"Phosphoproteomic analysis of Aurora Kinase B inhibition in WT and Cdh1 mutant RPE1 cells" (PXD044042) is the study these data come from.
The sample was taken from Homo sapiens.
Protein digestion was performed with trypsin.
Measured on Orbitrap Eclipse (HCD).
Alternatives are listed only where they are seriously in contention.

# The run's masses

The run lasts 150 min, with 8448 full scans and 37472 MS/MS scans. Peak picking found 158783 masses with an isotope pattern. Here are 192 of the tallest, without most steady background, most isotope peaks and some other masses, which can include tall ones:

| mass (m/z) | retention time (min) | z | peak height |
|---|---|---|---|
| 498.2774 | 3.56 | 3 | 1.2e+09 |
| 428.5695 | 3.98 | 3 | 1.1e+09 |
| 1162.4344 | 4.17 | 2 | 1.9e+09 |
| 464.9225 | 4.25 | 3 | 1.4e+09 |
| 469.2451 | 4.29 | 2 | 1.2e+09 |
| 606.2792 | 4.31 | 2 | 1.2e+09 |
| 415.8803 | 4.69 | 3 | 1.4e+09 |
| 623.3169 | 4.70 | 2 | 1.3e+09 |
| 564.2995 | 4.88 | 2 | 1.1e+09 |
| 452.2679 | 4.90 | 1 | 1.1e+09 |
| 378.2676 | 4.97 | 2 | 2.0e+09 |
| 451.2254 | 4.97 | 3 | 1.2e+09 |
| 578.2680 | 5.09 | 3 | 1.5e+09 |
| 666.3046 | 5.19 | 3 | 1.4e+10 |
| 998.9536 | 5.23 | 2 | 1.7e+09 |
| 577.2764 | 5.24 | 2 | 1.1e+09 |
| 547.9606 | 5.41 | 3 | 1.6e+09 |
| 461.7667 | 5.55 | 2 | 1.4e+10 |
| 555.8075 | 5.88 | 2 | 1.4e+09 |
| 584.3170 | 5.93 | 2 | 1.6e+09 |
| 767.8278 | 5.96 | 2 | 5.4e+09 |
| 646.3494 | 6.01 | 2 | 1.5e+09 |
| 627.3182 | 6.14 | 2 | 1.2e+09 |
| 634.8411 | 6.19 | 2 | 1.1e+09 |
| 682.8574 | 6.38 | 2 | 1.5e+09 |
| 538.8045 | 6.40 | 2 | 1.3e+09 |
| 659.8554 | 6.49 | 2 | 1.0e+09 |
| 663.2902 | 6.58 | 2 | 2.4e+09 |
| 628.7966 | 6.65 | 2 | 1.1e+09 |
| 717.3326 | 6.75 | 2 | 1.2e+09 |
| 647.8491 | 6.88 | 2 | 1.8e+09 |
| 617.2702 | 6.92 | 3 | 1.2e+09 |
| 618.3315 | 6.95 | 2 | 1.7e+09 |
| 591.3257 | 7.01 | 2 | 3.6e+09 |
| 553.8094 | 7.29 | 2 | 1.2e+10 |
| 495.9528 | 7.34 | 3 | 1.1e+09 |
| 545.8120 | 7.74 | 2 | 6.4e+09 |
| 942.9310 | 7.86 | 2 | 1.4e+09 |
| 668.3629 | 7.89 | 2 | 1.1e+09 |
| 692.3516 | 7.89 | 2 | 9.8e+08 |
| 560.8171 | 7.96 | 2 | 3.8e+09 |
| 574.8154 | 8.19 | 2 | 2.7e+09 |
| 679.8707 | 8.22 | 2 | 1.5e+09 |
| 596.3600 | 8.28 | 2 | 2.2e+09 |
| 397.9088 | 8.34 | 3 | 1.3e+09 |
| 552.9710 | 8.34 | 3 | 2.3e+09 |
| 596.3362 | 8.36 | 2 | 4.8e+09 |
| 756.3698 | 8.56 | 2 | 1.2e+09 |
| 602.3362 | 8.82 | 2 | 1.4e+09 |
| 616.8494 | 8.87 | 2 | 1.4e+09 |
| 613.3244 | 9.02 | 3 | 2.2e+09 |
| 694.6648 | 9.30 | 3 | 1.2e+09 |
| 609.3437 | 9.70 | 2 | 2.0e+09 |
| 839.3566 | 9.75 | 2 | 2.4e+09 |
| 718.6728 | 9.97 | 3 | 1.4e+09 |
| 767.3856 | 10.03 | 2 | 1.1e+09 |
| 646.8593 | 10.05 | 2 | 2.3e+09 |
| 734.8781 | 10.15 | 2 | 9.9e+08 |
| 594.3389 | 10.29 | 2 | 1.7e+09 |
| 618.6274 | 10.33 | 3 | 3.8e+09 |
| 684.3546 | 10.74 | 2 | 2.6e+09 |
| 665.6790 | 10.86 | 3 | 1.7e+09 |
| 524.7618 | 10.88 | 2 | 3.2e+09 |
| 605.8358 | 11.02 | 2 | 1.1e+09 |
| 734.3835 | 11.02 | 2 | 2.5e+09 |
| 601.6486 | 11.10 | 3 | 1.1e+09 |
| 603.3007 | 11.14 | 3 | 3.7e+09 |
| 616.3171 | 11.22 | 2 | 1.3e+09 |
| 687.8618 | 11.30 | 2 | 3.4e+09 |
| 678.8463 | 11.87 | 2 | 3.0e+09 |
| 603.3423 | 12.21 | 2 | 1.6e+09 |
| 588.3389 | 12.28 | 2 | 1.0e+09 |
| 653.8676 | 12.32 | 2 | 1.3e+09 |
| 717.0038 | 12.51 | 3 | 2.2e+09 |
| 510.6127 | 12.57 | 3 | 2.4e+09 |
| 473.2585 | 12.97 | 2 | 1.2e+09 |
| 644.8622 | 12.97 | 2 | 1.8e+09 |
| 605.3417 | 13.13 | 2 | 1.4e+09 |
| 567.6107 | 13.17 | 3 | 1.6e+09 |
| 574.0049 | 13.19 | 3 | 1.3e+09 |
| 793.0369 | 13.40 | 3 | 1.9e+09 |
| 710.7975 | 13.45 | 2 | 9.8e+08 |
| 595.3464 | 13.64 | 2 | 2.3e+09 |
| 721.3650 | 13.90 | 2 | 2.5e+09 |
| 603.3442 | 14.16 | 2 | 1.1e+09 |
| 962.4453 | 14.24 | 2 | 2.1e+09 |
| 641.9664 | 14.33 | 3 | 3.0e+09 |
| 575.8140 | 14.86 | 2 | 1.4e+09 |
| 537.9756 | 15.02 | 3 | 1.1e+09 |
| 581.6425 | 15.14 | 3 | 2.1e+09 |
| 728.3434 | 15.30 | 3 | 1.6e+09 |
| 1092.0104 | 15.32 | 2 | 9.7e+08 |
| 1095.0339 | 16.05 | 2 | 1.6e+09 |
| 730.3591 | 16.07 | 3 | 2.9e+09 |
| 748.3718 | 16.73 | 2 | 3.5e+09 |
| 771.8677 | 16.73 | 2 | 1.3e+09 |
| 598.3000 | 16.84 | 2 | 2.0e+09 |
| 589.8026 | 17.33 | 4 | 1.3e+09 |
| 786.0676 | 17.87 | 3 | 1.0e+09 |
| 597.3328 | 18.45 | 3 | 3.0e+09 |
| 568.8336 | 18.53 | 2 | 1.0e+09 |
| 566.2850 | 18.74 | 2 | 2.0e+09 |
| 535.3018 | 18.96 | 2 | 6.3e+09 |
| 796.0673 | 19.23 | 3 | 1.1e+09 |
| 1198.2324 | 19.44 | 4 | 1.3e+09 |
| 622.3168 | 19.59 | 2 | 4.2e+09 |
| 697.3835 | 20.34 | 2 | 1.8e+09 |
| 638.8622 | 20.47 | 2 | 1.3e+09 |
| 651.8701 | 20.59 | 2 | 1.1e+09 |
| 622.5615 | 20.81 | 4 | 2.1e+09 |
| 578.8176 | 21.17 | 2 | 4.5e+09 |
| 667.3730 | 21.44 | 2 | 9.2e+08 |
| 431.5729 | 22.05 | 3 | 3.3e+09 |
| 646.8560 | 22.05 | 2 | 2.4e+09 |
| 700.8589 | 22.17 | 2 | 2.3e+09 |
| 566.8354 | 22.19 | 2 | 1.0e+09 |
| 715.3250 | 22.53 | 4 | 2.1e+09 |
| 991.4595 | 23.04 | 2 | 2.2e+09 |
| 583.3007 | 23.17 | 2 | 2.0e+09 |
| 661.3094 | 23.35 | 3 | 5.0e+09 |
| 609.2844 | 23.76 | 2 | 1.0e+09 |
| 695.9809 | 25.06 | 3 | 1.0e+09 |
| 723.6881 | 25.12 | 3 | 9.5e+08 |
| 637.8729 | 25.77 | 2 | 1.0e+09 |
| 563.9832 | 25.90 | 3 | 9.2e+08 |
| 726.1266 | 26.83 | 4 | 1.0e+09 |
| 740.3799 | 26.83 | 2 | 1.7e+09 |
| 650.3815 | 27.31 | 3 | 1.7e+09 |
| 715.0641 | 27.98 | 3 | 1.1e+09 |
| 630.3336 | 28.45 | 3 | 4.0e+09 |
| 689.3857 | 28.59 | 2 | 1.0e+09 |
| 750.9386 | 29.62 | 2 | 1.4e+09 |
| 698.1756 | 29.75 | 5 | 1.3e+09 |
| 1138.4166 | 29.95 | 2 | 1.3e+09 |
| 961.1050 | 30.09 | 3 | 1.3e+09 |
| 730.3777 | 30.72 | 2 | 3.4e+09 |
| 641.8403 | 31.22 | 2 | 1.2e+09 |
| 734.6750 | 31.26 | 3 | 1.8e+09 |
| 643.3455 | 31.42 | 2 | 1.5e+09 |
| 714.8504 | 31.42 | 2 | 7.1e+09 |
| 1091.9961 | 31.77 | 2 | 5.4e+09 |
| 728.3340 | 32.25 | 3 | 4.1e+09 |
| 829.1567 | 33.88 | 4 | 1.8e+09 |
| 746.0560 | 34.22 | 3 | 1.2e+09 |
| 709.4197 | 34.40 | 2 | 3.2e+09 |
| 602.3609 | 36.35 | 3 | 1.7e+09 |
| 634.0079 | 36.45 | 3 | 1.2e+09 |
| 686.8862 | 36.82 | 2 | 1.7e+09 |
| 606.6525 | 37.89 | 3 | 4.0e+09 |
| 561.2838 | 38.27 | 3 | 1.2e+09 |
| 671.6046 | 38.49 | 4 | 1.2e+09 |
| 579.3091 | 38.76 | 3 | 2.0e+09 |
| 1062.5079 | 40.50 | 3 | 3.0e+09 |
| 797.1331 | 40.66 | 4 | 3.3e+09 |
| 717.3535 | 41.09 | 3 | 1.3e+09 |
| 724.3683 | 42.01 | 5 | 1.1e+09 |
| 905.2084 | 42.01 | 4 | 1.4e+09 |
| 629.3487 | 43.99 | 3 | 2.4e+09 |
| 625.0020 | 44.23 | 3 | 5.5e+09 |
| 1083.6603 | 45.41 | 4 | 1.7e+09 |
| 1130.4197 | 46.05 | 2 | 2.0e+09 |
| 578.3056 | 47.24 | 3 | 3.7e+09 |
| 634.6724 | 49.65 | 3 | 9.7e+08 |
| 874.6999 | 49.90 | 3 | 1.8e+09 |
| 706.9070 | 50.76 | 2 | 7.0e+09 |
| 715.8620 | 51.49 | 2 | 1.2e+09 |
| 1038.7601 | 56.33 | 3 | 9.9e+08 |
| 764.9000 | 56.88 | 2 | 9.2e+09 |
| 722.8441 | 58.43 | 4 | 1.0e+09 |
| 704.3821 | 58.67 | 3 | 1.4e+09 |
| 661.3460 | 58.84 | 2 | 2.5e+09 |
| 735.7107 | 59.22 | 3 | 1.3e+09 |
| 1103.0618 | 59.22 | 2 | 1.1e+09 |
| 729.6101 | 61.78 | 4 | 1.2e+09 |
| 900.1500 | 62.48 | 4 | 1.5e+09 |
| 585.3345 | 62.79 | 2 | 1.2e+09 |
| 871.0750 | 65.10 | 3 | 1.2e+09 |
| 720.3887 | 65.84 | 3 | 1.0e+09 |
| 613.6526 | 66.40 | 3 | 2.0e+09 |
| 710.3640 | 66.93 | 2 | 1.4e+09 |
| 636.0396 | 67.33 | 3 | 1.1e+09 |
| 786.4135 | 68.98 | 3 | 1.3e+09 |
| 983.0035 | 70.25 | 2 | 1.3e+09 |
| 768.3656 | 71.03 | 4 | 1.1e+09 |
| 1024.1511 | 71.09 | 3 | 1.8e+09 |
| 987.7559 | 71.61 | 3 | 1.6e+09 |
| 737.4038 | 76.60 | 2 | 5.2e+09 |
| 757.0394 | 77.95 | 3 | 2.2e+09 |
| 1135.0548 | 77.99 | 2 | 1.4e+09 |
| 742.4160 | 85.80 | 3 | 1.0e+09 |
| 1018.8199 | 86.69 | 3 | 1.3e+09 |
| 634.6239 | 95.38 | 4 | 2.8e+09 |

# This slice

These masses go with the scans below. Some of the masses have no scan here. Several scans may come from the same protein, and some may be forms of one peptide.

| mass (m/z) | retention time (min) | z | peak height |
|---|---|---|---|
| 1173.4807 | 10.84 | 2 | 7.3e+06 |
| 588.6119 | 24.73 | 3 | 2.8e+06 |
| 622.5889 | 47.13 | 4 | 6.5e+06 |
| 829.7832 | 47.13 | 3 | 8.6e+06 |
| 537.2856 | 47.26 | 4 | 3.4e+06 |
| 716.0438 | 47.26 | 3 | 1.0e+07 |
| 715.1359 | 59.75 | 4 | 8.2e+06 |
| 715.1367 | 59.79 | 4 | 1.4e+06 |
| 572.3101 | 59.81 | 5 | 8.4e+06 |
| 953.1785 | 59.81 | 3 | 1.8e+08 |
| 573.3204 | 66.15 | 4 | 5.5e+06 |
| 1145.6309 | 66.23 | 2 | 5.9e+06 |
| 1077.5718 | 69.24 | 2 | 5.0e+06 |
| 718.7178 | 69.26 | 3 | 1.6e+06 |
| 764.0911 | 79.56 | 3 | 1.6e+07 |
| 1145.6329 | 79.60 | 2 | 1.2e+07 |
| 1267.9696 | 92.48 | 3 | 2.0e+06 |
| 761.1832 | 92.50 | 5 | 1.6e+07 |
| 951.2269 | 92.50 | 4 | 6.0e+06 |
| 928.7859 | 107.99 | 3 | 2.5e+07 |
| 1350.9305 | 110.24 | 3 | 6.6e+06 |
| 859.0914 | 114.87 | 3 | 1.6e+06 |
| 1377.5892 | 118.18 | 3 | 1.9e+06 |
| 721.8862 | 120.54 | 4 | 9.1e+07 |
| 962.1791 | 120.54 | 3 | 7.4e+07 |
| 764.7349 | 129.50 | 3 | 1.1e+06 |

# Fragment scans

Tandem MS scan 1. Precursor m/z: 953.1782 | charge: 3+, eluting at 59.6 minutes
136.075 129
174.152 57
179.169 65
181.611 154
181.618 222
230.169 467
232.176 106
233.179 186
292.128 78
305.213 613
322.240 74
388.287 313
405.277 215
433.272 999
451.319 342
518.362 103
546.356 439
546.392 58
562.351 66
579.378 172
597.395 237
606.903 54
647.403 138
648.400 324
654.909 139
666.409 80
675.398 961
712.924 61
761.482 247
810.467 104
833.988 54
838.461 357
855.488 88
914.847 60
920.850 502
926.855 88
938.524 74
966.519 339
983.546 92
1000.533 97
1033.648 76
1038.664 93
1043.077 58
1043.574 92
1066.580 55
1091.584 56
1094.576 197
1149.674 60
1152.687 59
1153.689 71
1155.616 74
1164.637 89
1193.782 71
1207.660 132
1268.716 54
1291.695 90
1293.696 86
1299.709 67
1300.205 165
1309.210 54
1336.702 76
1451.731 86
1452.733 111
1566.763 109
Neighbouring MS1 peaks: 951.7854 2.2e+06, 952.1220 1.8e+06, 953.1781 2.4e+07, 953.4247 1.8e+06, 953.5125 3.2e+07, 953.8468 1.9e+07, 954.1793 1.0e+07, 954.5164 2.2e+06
Best hit: [TMTpro]-QLEYQQLEDDK[TMTpro]LS[Phospho]QK[TMTpro]
Estimated confidence: 0.99
Interpreted peaks: imm(Y) 136.075; internal-YQ 292.128; whole tag 305.213; a1 405.277; b1 433.272; y1 451.319; a2 518.362; b2 546.356; internal-K[TMTpro]L 546.392; y2-NH3 562.351; y2 579.378; y5-H3PO4^2 597.395; a3 647.403; y3-H3PO4 648.400; y6-H3PO4^2 654.909; b3 675.398; y4-H3PO4 761.482; a4 810.467; b4 838.461; a5 938.524; b5 966.519; y12-H3PO4^2 1043.077; y12-H3PO4^2 M+1 1043.574; a6 1066.580; b6 1094.576; y5-H3PO4 1193.782; b7 1207.660; b8 1336.702; b9 1451.731; b9 M+1 1452.733; b10 1566.763

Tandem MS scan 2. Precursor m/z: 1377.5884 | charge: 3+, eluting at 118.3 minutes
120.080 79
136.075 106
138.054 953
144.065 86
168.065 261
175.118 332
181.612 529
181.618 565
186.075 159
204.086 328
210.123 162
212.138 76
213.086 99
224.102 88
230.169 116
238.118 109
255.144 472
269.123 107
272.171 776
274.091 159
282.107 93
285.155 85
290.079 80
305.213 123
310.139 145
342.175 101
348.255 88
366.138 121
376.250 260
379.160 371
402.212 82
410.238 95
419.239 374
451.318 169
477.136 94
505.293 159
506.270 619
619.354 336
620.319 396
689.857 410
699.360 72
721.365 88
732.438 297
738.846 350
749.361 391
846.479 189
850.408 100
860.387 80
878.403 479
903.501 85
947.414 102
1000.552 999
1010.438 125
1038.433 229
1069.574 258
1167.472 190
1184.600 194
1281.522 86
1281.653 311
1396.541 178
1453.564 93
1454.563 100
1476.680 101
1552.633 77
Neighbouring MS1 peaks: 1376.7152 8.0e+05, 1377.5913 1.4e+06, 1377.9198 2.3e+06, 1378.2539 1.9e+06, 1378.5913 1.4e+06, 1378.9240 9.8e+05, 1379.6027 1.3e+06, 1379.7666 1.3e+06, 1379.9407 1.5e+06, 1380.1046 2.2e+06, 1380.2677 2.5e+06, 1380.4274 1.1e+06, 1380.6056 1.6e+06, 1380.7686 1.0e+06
Best hit: [TMTpro]-AEDEEC[Carbamidomethyl]ENDGVGGNLLC[Carbamidomethyl]S[Phospho]YGTPPDS[Phospho]PGNLLSFPR
Estimated confidence: 0.50
Other candidates: [TMTpro]-AEDEEC[Carbamidomethyl]ENDGVGGNLLC[Carbamidomethyl]SYGT[Phospho]PPDS[Phospho]PGNLLSFPR (confidence 0.40); [TMTpro]-AEDEEC[Carbamidomethyl]ENDGVGGNLLC[Carbamidomethyl]SY[Phospho]GTPPDS[Phospho]PGNLLSFPR (confidence 0.10)
The peaks do not settle the modification site.
Interpreted peaks for the leading candidate: imm(F) 120.080; imm(Y) 136.075; y1 175.118; y3^2 210.123; internal-PD 213.086; y2-NH3 255.144; internal-PGN 269.123; y2 272.171; internal-GNL 285.155; internal-EC[Carbamidomethyl] 290.079; whole tag 305.213; internal-PPD 310.139; internal-GGNL 342.175; a1 348.255; b1 376.250; y3-NH3 402.212; y3 419.239; internal-PPDS[Phospho] 477.136; b2 505.293; y4 506.270; y5 619.354; b3 620.319; y13-H3PO4^2 689.857; a4 721.365; y6 732.438; y13^2 738.846; b4 749.361; y7 846.479; a5 850.408; b5-H2O 860.387; b5 878.403; y8 903.501; y9 1000.552; a6 1010.438; b6 1038.433; y10-H3PO4 1069.574; b7 1167.472; y11-H3PO4 1184.600; b8 1281.522; y12-H3PO4 1281.653; b9 1396.541; b10 1453.564; b10 M+1 1454.563; y13 1476.680; b11 1552.633

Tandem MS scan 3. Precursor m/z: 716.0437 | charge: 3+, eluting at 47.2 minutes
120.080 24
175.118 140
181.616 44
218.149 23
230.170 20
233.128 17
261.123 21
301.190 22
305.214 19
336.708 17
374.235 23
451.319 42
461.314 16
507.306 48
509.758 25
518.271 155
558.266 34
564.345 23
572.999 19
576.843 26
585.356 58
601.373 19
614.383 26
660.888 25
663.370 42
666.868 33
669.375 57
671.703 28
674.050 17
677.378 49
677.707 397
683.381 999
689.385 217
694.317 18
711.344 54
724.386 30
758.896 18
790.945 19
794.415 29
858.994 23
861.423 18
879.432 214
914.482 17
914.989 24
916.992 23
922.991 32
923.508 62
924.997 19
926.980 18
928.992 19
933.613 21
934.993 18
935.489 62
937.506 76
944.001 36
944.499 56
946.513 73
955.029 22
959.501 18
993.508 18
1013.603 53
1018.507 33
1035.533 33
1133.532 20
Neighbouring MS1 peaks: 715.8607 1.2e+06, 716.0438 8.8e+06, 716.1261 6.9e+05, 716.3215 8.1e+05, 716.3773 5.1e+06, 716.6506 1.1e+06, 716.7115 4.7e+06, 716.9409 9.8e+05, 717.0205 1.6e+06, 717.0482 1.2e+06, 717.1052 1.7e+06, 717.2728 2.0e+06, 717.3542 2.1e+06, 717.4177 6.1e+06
Best hit: [TMTpro]-RAS[Phospho]ALIDRPAPYFER
Estimated confidence: 0.99
Interpreted peaks: imm(F) 120.080; y1 175.118; internal-PY-CO 233.128; internal-PY 261.123; b3-H3PO4^2 301.190; whole tag 305.214; b4-H3PO4^2 336.708; b1 461.314; b7-H3PO4^2 507.306; y8-NH3^2 509.758; y8^2 518.271; b8-H3PO4^2 585.356; b3-H3PO4 601.373; precursor-H3PO4^3 683.381; y5-NH3 694.317; y5 711.344; y12^2 724.386; y13-H3PO4^2 758.896; y14-H3PO4^2 794.415; y7-H2O 861.423; y7 879.432; b14-H3PO4^2 937.506; b7-H3PO4 1013.603; y8-NH3 1018.507; y8 1035.533; y9-NH3 1133.532

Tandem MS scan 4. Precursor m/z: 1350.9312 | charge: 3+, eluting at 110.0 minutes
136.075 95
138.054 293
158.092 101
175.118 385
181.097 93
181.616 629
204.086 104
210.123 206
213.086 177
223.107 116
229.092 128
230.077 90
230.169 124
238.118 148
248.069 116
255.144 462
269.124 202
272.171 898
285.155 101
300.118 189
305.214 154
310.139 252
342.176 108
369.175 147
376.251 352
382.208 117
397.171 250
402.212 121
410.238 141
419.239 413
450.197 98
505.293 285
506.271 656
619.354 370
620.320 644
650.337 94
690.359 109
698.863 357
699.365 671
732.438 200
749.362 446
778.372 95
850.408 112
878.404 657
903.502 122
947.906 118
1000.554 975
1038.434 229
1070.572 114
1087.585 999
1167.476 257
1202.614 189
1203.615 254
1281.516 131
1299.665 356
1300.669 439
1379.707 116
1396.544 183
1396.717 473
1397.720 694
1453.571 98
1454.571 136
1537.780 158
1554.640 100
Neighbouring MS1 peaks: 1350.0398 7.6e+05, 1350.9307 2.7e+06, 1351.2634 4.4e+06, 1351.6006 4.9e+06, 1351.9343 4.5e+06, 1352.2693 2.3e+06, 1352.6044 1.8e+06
Best hit: [TMTpro]-AEDEEC[Carbamidomethyl]ENDGVGGNLLC[Carbamidomethyl]SYGT[Phospho]PPDSPGNLLSFPR
Estimated confidence: 0.50
Other candidates: [TMTpro]-AEDEEC[Carbamidomethyl]ENDGVGGNLLC[Carbamidomethyl]S[Phospho]YGTPPDSPGNLLSFPR (confidence 0.45)
The peaks do not settle the modification site.
Interpreted peaks for the leading candidate: imm(Y) 136.075; y1-NH3 158.092; y1 175.118; y3^2 210.123; internal-PD 213.086; internal-GGN 229.092; internal-ND 230.077; internal-C[Carbamidomethyl]S 248.069; y2-NH3 255.144; internal-PGN 269.124; y2 272.171; internal-GNL 285.155; internal-PDS 300.118; whole tag 305.214; internal-PPD 310.139; internal-GGNL 342.176; b1 376.251; internal-PGNL 382.208; internal-PPDS 397.171; y3-NH3 402.212; y3 419.239; b2 505.293; y4 506.271; y5 619.354; b3 620.320; y12^2 650.337; y13^2 698.863; y6 732.438; b4 749.362; a5 850.408; b5 878.404; y8 903.502; y9 1000.554; b6 1038.434; y10 1087.585; b7 1167.476; y11 1202.614; y11 M+1 1203.615; b8 1281.516; y12 1299.665; y12 M+1 1300.669; b9 1396.544; y13 1396.717; y13 M+1 1397.720; b10 1453.571; b10 M+1 1454.571

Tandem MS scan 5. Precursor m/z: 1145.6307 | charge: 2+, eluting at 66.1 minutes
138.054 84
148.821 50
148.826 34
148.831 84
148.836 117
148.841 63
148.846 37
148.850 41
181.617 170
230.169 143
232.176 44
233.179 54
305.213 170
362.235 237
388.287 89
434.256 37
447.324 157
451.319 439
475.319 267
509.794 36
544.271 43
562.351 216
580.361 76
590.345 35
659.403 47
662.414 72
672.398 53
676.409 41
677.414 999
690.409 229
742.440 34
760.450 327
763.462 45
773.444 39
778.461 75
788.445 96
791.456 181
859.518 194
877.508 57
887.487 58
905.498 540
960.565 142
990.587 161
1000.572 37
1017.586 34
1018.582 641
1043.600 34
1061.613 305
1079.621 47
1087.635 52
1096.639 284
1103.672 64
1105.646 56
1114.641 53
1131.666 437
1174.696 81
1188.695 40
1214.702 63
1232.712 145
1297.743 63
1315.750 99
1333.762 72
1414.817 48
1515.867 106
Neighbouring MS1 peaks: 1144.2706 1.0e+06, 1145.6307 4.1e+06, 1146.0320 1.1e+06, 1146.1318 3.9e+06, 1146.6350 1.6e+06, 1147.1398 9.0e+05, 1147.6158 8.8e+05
Best hit: [TMTpro]-GISQTNLITTVT[Phospho]PEK[TMTpro]
Estimated confidence: 0.98
Interpreted peaks: whole tag 305.213; b1 362.235; a2 447.324; y1 451.319; b2 475.319; b3 562.351; y2 580.361; y3-H2O 659.403; a4 662.414; b4-H2O 672.398; y3 677.414; b4 690.409; y4-H3PO4 760.450; a5 763.462; b5-H2O 773.444; b5 791.456; y5-H3PO4 859.518; a6 877.508; b6-H2O 887.487; b6 905.498; y6-H3PO4 960.565; a7 990.587; b7-H2O 1000.572; b7 1018.582; y7-H3PO4 1061.613; precursor-H3PO4^2 1096.639; a8 1103.672; b8-NH3 1114.641; b8 1131.666; y8-H3PO4 1174.696; b9-H2O 1214.702; b9 1232.712; b10-H2O 1315.750; b10 1333.762; b11-H2O 1414.817; b12-H3PO4 1515.867

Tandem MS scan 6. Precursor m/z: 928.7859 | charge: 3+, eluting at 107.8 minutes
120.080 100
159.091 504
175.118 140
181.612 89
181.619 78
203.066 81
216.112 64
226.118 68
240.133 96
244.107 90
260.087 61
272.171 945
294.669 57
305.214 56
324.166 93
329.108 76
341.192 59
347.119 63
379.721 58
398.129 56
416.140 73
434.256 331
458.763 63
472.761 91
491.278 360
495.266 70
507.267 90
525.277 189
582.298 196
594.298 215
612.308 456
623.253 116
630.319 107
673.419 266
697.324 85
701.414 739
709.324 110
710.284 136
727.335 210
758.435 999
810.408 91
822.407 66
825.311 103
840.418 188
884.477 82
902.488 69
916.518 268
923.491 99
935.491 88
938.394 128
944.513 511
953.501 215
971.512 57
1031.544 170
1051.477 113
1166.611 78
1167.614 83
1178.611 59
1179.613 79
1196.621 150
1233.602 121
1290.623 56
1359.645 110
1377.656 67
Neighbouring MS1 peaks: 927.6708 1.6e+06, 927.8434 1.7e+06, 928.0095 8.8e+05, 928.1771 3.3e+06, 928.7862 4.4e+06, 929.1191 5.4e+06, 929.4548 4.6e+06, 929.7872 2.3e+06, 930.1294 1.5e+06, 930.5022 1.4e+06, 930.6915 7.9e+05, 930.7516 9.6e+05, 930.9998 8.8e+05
Best hit: [TMTpro]-EGPLGWSSDGSLGSVLLDSPSS[Phospho]PR
Estimated confidence: 0.98
Interpreted peaks: imm(W) 159.091; y1 175.118; internal-SD 203.066; internal-GW-CO 216.112; internal-GW 244.107; internal-SDG 260.087; y2 272.171; whole tag 305.214; y3-H3PO4 341.192; internal-SSDG 347.119; b1 434.256; b2 491.278; y5-H3PO4 525.277; y6-H3PO4 612.308; y5 623.253; a4 673.419; b4 701.414; y6 710.284; y7-H3PO4 727.335; b5 758.435; y7 825.311; y8-H3PO4 840.418; a6 916.518; y8 938.394; b6 944.513; y9-H3PO4 953.501; b7 1031.544; y9 1051.477; y12-H3PO4 1196.621; b9 1233.602; b10 1290.623; b11-H2O 1359.645; b11 1377.656

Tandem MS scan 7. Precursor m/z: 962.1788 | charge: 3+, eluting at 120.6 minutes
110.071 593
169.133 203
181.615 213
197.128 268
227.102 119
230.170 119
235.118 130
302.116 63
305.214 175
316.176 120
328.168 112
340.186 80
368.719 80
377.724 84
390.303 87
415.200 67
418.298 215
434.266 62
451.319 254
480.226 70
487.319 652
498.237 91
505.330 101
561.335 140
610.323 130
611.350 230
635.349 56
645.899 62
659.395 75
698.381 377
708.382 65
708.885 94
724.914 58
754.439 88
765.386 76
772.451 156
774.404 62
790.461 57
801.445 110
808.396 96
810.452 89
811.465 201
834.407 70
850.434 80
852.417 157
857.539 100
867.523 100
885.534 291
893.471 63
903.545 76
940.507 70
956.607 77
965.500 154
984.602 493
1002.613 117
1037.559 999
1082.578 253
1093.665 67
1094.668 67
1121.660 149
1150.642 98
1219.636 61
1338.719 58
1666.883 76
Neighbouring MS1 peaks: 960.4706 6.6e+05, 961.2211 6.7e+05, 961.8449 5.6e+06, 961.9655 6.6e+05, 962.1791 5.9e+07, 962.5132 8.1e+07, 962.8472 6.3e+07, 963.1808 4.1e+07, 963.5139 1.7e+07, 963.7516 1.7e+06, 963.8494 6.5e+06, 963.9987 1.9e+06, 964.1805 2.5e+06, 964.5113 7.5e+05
Best hit: [TMTpro]-LS[Phospho]PTSLVHPVMSTLPELSC[Carbamidomethyl]K[TMTpro]
Estimated confidence: 0.95
Interpreted peaks: imm(H) 110.071; internal-PV-CO 169.133; internal-PV 197.128; internal-PE 227.102; internal-HP 235.118; whole tag 305.214; internal-PVM 328.168; internal-LPE 340.186; a1 390.303; internal-PVMS 415.200; b1 418.298; y1 451.319; b2-H3PO4 487.319; b8-H3PO4^2 561.335; b8^2 610.323; y2 611.350; internal-PTSLVH 635.349; b10-H3PO4^2 659.395; y3 698.381; b10^2 708.382; b10^2 M+1 708.885; b11-H3PO4^2 724.914; b4-H2O 765.386; b5-H3PO4 772.451; y4 811.465; b5-H2O 852.417; b6-H3PO4 885.534; y5 940.507; b6-H2O 965.500; b7-H3PO4 984.602; y6 1037.559; b7 1082.578; b8-H3PO4 1121.660; y7 1150.642; b8 1219.636; y9 1338.719

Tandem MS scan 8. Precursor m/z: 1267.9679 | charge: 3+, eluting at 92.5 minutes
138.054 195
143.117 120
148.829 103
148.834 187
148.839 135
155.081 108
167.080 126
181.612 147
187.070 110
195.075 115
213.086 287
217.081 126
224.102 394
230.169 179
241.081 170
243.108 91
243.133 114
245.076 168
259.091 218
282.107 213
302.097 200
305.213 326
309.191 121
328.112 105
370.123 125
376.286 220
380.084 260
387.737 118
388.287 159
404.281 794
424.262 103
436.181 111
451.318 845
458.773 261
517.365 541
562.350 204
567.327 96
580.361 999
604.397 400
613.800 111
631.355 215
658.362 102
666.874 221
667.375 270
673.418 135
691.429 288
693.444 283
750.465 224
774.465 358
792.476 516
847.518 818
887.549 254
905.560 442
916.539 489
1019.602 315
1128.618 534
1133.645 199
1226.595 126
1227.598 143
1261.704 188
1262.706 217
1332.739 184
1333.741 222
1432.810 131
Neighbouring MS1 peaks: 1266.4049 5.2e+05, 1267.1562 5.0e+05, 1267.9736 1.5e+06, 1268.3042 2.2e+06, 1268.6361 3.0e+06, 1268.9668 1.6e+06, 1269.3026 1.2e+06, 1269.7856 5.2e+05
Best hit: [TMTpro]-VLSSTINNQAVETDEGIEEEIPDS[Phospho]PGIEK[TMTpro]
Estimated confidence: 0.99
Interpreted peaks: internal-PG 155.081; internal-EG 187.070; internal-PD 213.086; internal-TD 217.081; internal-EE-H2O 241.081; internal-NQ 243.108; internal-IE 243.133; internal-DE 245.076; internal-EE 259.091; internal-DEG 302.097; whole tag 305.213; a1 376.286; internal-PDS[Phospho] 380.084; b1 404.281; y5^2 424.262; y1 451.318; y6-H3PO4^2 458.773; b2 517.365; y2-H2O 562.350; y2 580.361; b3 604.397; y8^2 613.800; b4-H2O 673.418; b4 691.429; y3 693.444; y4 750.465; b5-H2O 774.465; b5 792.476; y5 847.518; b6-H2O 887.549; b6 905.560; y6-H3PO4 916.539; b7 1019.602; y8-H3PO4 1128.618; b8 1133.645; y8 1226.595; y8 M+1 1227.598; b9 1261.704; b9 M+1 1262.706; b10 1332.739; b10 M+1 1333.741

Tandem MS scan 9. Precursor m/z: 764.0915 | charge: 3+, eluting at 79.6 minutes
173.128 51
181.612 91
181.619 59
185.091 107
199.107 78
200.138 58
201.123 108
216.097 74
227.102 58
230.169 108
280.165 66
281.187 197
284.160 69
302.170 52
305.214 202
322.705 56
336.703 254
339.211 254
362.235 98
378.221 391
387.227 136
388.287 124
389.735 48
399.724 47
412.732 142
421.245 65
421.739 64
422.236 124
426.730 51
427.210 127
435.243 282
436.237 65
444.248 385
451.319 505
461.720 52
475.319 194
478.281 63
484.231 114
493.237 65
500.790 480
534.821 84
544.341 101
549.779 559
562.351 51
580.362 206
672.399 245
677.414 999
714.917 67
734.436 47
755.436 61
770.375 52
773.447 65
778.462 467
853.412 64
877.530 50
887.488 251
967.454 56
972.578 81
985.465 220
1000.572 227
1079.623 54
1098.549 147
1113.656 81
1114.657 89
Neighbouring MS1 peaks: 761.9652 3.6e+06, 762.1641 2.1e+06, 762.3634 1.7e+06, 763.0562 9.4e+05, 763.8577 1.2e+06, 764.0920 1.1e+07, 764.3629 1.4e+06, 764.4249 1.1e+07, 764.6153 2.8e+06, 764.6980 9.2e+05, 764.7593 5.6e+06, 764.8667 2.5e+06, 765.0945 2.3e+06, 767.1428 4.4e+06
The same neutral mass as scan 5, at another charge, but 14 min later. A modification may sit on another residue here, which would move the fragments between the two sites. Shared peaks include scan 5's b1, b2, y1, y2 and y3.
Best hit: [TMTpro]-GIS[Phospho]QTNLITTVTPEK[TMTpro]
Estimated confidence: 0.99
Interpreted peaks: internal-TV-CO 173.128; internal-TP 199.107; internal-TV 201.123; internal-TN 216.097; internal-PE 227.102; internal-TTV-H2O 284.160; internal-TTV 302.170; whole tag 305.214; y3^2 339.211; b1 362.235; y4^2 389.735; y1 451.319; b2 475.319; b3-H3PO4 544.341; y2-H2O 562.351; y2 580.362; b4-H3PO4 672.399; y3 677.414; b4 770.375; b5-H3PO4 773.447; y4 778.462; b5-H2O 853.412; y5 877.530; b6-H3PO4 887.488; b6-H2O 967.454; b6 985.465; b7-H3PO4 1000.572; y7 1079.623; b7 1098.549; b8-H3PO4 1113.656; b8-H3PO4 M+1 1114.657

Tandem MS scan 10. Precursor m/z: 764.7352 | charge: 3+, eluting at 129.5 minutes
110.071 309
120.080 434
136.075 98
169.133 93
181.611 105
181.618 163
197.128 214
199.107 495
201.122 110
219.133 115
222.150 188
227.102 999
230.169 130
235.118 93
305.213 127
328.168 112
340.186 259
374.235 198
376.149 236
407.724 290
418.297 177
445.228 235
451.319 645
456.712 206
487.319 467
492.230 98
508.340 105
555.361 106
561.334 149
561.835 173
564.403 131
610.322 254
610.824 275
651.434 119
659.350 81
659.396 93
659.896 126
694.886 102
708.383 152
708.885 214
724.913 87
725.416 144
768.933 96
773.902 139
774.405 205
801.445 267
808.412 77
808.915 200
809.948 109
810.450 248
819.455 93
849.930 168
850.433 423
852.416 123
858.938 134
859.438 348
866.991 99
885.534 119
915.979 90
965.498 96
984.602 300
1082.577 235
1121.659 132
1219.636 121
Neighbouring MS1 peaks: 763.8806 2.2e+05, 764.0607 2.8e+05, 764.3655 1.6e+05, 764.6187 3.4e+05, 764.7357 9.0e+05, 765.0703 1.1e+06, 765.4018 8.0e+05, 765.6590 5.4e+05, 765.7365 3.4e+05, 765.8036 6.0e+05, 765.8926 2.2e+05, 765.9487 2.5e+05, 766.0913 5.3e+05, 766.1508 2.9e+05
Against scan 7, this peptide measures about 592.33 Da lighter. The peaks in common include scan 7's b1, b7, b8, b8^2 and b10^2. Shifted by that mass: scan 7's y4 to 219.133 (y2 here), y6 to 445.228 (y4 here).
Best hit: [TMTpro]-LS[Phospho]PTSLVHPVMSTLPELS
Estimated confidence: 0.95
Interpreted peaks: imm(H) 110.071; y2-H2O 201.122; y2 219.133; whole tag 305.213; internal-PVM 328.168; internal-LPE 340.186; b1 418.297; y4 445.228; b2-H3PO4 487.319; b8-H3PO4^2 561.334; b8-H3PO4^2 M+1 561.835; b8^2 610.322; b8^2 M+1 610.824; b10-H3PO4^2 659.396; b10-H3PO4^2 M+1 659.896; b10^2 708.383; b10^2 M+1 708.885; b11-H3PO4^2 724.913; b11-H3PO4^2 M+1 725.416; b11^2 773.902; b11^2 M+1 774.405; b12-H2O^2 808.412; b5-H2O 852.416; b13-H2O^2 858.938; b6-H3PO4 885.534; b6-H2O 965.498; b7-H3PO4 984.602; b7 1082.577; b8-H3PO4 1121.659; b8 1219.636

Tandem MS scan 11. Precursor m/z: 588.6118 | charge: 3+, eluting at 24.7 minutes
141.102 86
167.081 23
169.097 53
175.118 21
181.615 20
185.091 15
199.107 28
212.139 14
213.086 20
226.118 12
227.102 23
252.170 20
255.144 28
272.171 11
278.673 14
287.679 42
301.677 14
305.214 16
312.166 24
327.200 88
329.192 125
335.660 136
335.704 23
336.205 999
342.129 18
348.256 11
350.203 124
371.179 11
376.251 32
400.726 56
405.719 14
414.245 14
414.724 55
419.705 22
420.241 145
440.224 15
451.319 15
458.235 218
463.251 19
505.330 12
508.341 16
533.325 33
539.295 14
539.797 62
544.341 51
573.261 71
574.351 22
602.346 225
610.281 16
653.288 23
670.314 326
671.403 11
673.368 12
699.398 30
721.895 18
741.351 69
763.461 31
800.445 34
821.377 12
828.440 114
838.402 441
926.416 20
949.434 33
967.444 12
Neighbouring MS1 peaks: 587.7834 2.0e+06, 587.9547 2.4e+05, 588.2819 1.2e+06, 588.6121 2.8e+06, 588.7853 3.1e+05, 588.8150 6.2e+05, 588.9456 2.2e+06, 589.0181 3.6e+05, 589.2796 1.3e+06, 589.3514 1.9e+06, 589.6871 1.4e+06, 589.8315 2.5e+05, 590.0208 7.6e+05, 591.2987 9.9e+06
Best hit: [TMTpro]-DLS[Phospho]PEPAPDEGPR
Estimated confidence: 0.99
Interpreted peaks: internal-PA-CO 141.102; internal-PA 169.097; y1 175.118; internal-PD-CO 185.091; internal-PE-CO 199.107; internal-PD 213.086; internal-PE 227.102; y2-NH3 255.144; y2 272.171; whole tag 305.214; y3-NH3 312.166; y3 329.192; y6^2 335.660; internal-PDE 342.129; y7^2 371.179; y8^2 419.705; b1 420.241; y4-H2O 440.224; y4 458.235; a2 505.330; b2 533.325; y5 573.261; b3-H3PO4 602.346; y6-NH3 653.288; y6 670.314; b4-H3PO4 699.398; y7 741.351; y8-NH3 821.377; b5-H3PO4 828.440; y8 838.402; b5 926.416; y9-H2O 949.434; y9 967.444

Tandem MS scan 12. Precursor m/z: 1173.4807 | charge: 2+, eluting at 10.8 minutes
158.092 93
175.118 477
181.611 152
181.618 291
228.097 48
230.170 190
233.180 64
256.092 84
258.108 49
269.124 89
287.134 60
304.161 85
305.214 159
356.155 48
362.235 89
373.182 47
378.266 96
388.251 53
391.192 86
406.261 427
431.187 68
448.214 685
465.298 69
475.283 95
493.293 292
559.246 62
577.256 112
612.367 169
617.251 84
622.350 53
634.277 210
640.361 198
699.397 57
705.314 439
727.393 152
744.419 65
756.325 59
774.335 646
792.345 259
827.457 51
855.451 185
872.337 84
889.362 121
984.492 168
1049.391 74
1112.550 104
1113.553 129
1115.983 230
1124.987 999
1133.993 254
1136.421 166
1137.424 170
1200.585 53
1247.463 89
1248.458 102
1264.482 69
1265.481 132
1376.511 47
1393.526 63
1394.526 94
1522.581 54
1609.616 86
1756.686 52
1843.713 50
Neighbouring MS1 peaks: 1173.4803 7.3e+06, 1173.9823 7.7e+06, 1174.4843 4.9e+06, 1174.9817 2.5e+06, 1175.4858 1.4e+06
Best hit: [TMTpro]-TSFSQEQSC[Carbamidomethyl]DS[Phospho]AGEGSER
Estimated confidence: 0.98
Interpreted peaks: y1-NH3 158.092; y1 175.118; internal-QE 258.108; y2-NH3 287.134; y2 304.161; whole tag 305.214; y3-H2O 373.182; a1 378.266; y3 391.192; b1 406.261; y4-NH3 431.187; y4 448.214; a2 465.298; b2-H2O 475.283; b2 493.293; y5-H2O 559.246; y5 577.256; a3 612.367; y6-NH3 617.251; b3-H2O 622.350; y6 634.277; b3 640.361; a4 699.397; y7 705.314; b4 727.393; y8-H3PO4 774.335; a5 827.457; b5 855.451; y9-H3PO4 889.362; b6 984.492; y10-H3PO4 1049.391; b7 1112.550; b7 M+1 1113.553; y11-H3PO4 1136.421; y11-H3PO4 M+1 1137.424; y12-H3PO4 1264.482; y13-H3PO4 1393.526; y13-H3PO4 M+1 1394.526

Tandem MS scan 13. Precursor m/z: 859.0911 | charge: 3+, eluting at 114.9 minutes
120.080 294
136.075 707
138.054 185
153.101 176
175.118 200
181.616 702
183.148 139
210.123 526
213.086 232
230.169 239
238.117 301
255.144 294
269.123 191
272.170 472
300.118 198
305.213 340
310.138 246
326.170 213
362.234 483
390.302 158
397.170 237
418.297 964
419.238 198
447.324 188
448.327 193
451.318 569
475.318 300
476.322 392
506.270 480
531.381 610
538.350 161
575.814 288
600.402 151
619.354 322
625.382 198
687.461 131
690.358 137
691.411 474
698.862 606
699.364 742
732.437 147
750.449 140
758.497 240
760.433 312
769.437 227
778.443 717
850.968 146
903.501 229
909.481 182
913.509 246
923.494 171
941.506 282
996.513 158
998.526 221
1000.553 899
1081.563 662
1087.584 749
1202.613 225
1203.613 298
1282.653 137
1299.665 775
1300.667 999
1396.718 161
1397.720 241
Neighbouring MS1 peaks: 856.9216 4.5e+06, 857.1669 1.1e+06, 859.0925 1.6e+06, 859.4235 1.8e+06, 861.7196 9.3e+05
Best hit: [TMTpro]-LLC[Carbamidomethyl]SYGT[Phospho]PPDSPGNLLSFPR
Estimated confidence: 0.99
Interpreted peaks: imm(F) 120.080; imm(Y) 136.075; y1 175.118; y3^2 210.123; internal-PD 213.086; y2-NH3 255.144; internal-PGN 269.123; y2 272.170; internal-PDS 300.118; whole tag 305.213; internal-PPD 310.138; a1 390.302; internal-PPDS 397.170; b1 418.297; y3 419.238; y4 506.270; b2 531.381; y5 619.354; b3 691.411; y13^2 698.862; y13^2 M+1 699.364; y6 732.437; a4 750.449; b4-H2O 760.433; b4 778.443; y8 903.501; a5 913.509; b5-H2O 923.494; b5 941.506; b6 998.526; y9 1000.553; b7-H3PO4 1081.563; y10 1087.584; y11 1202.613; y11 M+1 1203.613; y12 1299.665; y12 M+1 1300.667; y13 1396.718; y13 M+1 1397.720

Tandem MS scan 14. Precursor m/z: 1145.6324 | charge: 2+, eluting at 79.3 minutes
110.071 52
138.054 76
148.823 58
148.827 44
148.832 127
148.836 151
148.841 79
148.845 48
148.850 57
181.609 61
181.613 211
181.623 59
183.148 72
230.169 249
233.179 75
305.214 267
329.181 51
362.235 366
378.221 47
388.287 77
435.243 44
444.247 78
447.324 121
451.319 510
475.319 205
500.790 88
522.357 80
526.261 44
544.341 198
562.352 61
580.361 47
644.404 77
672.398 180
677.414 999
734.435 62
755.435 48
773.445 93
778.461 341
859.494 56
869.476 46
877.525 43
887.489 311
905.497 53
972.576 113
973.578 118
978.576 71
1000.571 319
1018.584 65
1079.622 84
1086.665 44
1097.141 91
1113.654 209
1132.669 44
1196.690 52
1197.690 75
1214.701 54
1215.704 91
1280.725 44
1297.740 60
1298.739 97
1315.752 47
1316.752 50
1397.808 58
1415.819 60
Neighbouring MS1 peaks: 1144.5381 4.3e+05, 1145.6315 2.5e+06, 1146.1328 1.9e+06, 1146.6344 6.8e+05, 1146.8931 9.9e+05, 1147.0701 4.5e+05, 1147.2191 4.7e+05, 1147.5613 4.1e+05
The same neutral mass as scan 9, at another charge and at about the same time. Recurring here: scan 9's b1, b2, y1, y2, y3, y4, y5 and y7.
Best hit: [TMTpro]-GIS[Phospho]QTNLITTVTPEK[TMTpro]
Estimated confidence: 0.75
Other candidates: [TMTpro]-GISQT[Phospho]NLITTVTPEK[TMTpro] (confidence 0.25)
The peaks do not settle the modification site.
Interpreted peaks for the leading candidate: whole tag 305.214; internal-TNL 329.181; b1 362.235; a2 447.324; y1 451.319; b2 475.319; b3-H3PO4 544.341; y2-H2O 562.352; y2 580.361; b4-H3PO4 672.398; y3 677.414; b5-H3PO4 773.445; y4 778.461; y5 877.525; b6-H3PO4 887.489; y6 978.576; b7-H3PO4 1000.571; y7 1079.622; b8-H3PO4 1113.654; b9-H3PO4 1214.701; b10-H3PO4 1315.752; b10-H3PO4 M+1 1316.752

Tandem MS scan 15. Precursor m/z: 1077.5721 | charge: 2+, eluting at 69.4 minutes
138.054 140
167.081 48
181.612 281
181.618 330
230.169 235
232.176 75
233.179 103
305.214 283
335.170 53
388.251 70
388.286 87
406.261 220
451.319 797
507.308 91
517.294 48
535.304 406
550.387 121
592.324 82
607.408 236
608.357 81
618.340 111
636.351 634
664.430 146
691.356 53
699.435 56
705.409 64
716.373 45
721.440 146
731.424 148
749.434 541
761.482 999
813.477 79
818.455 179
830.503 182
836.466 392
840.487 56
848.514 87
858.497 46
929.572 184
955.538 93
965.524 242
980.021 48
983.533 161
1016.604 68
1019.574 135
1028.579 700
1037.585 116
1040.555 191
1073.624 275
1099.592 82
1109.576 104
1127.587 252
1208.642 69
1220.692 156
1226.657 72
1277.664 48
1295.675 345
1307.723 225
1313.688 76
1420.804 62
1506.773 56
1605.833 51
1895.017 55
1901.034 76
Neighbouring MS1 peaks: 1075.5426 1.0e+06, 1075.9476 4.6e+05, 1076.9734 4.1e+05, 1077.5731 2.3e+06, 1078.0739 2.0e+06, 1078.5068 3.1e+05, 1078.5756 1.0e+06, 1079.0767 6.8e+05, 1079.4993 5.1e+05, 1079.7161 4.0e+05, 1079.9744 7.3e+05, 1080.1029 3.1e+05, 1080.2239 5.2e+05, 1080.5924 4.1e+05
Best hit: [TMTpro]-TETISFGSVS[Phospho]PGGVK[TMTpro]
Estimated confidence: 0.99
Interpreted peaks: whole tag 305.214; b1 406.261; y1 451.319; a2 507.308; b2-H2O 517.294; b2 535.304; y2 550.387; y3 607.408; a3 608.357; b3-H2O 618.340; b3 636.351; y4 664.430; a4 721.440; b4-H2O 731.424; b4 749.434; y5 761.482; b5-H2O 818.455; y6-H3PO4 830.503; b5 836.466; y7-H3PO4 929.572; a6 955.538; b6-H2O 965.524; b6 983.533; y8-H3PO4 1016.604; precursor-H3PO4^2 1028.579; b7 1040.555; y9-H3PO4 1073.624; a8 1099.592; b8-H2O 1109.576; b8 1127.587; b9-H2O 1208.642; y10-H3PO4 1220.692; b9 1226.657; b10-H3PO4 1295.675; y11-H3PO4 1307.723; y12-H3PO4 1420.804; b13-H3PO4 1506.773; b14-H3PO4 1605.833

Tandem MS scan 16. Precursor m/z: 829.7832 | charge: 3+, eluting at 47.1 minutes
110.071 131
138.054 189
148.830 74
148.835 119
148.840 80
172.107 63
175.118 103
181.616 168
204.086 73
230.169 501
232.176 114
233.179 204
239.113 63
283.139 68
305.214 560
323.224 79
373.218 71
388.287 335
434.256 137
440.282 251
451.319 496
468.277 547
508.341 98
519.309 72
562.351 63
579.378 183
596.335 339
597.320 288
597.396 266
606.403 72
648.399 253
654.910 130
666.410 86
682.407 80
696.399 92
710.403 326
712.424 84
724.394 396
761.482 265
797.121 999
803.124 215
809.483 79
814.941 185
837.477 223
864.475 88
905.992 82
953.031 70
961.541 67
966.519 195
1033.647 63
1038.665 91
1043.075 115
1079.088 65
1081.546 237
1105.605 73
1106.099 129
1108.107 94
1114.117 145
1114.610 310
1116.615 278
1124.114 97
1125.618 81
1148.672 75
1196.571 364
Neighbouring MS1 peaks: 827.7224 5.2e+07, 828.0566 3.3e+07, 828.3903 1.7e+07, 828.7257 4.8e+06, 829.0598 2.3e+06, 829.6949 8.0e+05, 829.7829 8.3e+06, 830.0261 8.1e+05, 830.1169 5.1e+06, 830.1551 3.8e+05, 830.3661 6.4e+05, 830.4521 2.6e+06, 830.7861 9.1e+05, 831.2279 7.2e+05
Relative to scan 1, this peptide measures about 370.18 Da lighter. Recurring here: scan 1's y1 and y2. Shifted by that mass: that scan's b4 to 468.277 (b1 here), b5 to 596.335 (b2 here), b6 to 724.394 (b3 here), b7 to 837.477 (b4 here), b8 to 966.519 (b5 here).
Best hit: [TMTpro]-YQQLEDDK[TMTpro]LS[Phospho]QK[TMTpro]
Estimated confidence: 0.99
Interpreted peaks: whole tag 305.214; a1 440.282; y1 451.319; b1 468.277; y2-NH3 562.351; y2 579.378; b2 596.335; y5-H3PO4^2 597.396; y3-H3PO4 648.399; y6-H3PO4^2 654.910; a3 696.399; y7-H3PO4^2 712.424; b3 724.394; y4-H3PO4 761.482; precursor-H3PO4^3 797.121; a4 809.483; b8^2 814.941; b4 837.477; b10-H3PO4^2 905.992; y11-H3PO4^2 961.541; b5 966.519; b6 1081.546; b7 1196.571

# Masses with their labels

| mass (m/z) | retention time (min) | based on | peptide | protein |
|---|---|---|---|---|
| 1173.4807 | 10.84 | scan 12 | [TMTpro]-TSFSQEQSC[Carbamidomethyl]DS[Phospho]AGEGSER | ARHGAP12 |
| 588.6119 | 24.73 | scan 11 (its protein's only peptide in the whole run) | [TMTpro]-DLS[Phospho]PEPAPDEGPR | BAHD1 (rests on one peptide) |
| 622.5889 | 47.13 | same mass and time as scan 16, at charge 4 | [TMTpro]-YQQLEDDK[TMTpro]LS[Phospho]QK[TMTpro] | EPB41L3 |
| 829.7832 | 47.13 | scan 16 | [TMTpro]-YQQLEDDK[TMTpro]LS[Phospho]QK[TMTpro] | EPB41L3 |
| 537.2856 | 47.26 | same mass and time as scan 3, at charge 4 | [TMTpro]-RAS[Phospho]ALIDRPAPYFER | EPB41L3 |
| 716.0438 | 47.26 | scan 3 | [TMTpro]-RAS[Phospho]ALIDRPAPYFER | EPB41L3 |
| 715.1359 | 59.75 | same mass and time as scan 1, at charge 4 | [TMTpro]-QLEYQQLEDDK[TMTpro]LS[Phospho]QK[TMTpro] | EPB41L3 |
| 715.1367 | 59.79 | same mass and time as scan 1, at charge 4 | [TMTpro]-QLEYQQLEDDK[TMTpro]LS[Phospho]QK[TMTpro] | EPB41L3 |
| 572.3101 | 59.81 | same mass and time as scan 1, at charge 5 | [TMTpro]-QLEYQQLEDDK[TMTpro]LS[Phospho]QK[TMTpro] | EPB41L3 |
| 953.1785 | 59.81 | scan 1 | [TMTpro]-QLEYQQLEDDK[TMTpro]LS[Phospho]QK[TMTpro] | EPB41L3 |
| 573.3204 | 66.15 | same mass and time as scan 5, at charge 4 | [TMTpro]-GISQTNLITTVT[Phospho]PEK[TMTpro] | EPB41L3 |
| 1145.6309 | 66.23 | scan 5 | [TMTpro]-GISQTNLITTVT[Phospho]PEK[TMTpro] | EPB41L3 |
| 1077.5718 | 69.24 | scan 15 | [TMTpro]-TETISFGSVS[Phospho]PGGVK[TMTpro] | EPB41L3 |
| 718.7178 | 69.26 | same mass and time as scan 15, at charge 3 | [TMTpro]-TETISFGSVS[Phospho]PGGVK[TMTpro] | EPB41L3 |
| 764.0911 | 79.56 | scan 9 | [TMTpro]-GIS[Phospho]QTNLITTVTPEK[TMTpro] | EPB41L3 |
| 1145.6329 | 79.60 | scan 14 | [TMTpro]-GIS[Phospho]QTNLITTVTPEK[TMTpro] (site uncertain) | EPB41L3 |
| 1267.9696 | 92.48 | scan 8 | [TMTpro]-VLSSTINNQAVETDEGIEEEIPDS[Phospho]PGIEK[TMTpro] | ARHGAP12 |
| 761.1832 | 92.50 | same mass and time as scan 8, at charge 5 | [TMTpro]-VLSSTINNQAVETDEGIEEEIPDS[Phospho]PGIEK[TMTpro] | ARHGAP12 |
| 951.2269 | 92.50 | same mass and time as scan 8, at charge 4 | [TMTpro]-VLSSTINNQAVETDEGIEEEIPDS[Phospho]PGIEK[TMTpro] | ARHGAP12 |
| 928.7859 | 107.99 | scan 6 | [TMTpro]-EGPLGWSSDGSLGSVLLDSPSS[Phospho]PR | LIMD1 |
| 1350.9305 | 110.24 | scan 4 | [TMTpro]-AEDEEC[Carbamidomethyl]ENDGVGGNLLC[Carbamidomethyl]SYGT[Phospho]PPDSPGNLLSFPR (site uncertain) | PIP4K2B |
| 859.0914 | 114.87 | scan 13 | [TMTpro]-LLC[Carbamidomethyl]SYGT[Phospho]PPDSPGNLLSFPR | PIP4K2B |
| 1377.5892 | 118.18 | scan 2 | [TMTpro]-AEDEEC[Carbamidomethyl]ENDGVGGNLLC[Carbamidomethyl]S[Phospho]YGTPPDS[Phospho]PGNLLSFPR (site uncertain) | PIP4K2B |
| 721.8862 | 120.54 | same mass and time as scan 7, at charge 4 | [TMTpro]-LS[Phospho]PTSLVHPVMSTLPELSC[Carbamidomethyl]K[TMTpro] | LIMD1 |
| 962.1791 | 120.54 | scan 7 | [TMTpro]-LS[Phospho]PTSLVHPVMSTLPELSC[Carbamidomethyl]K[TMTpro] | LIMD1 |
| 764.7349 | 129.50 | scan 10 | [TMTpro]-LS[Phospho]PTSLVHPVMSTLPELS | LIMD1 |

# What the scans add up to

- Scans 1, 3, 5, 9, 14, 15 and 16: 5 peptides of Band 4.1-like protein 3 (EPB41L3, Q9Y2J2). These scans cover residues 76-90, 418-432, 458-472 and 953-967 of its 1087 residues.
- Scans 2, 4 and 13: 2 peptides of Phosphatidylinositol 5-phosphate 4-kinase type-2 beta (PIP4K2B, P78356). These scans cover residues 302-335 of its 416 residues.
- Scans 6, 7 and 10: 3 peptides of LIM domain-containing protein 1 (LIMD1, Q9UGP4). These scans cover residues 383-426 of its 676 residues.
- Scans 8 and 12: 2 peptides of Rho GTPase-activating protein 12 (ARHGAP12, Q8IWW6). These scans cover residues 191-208 and 569-597 of its 846 residues.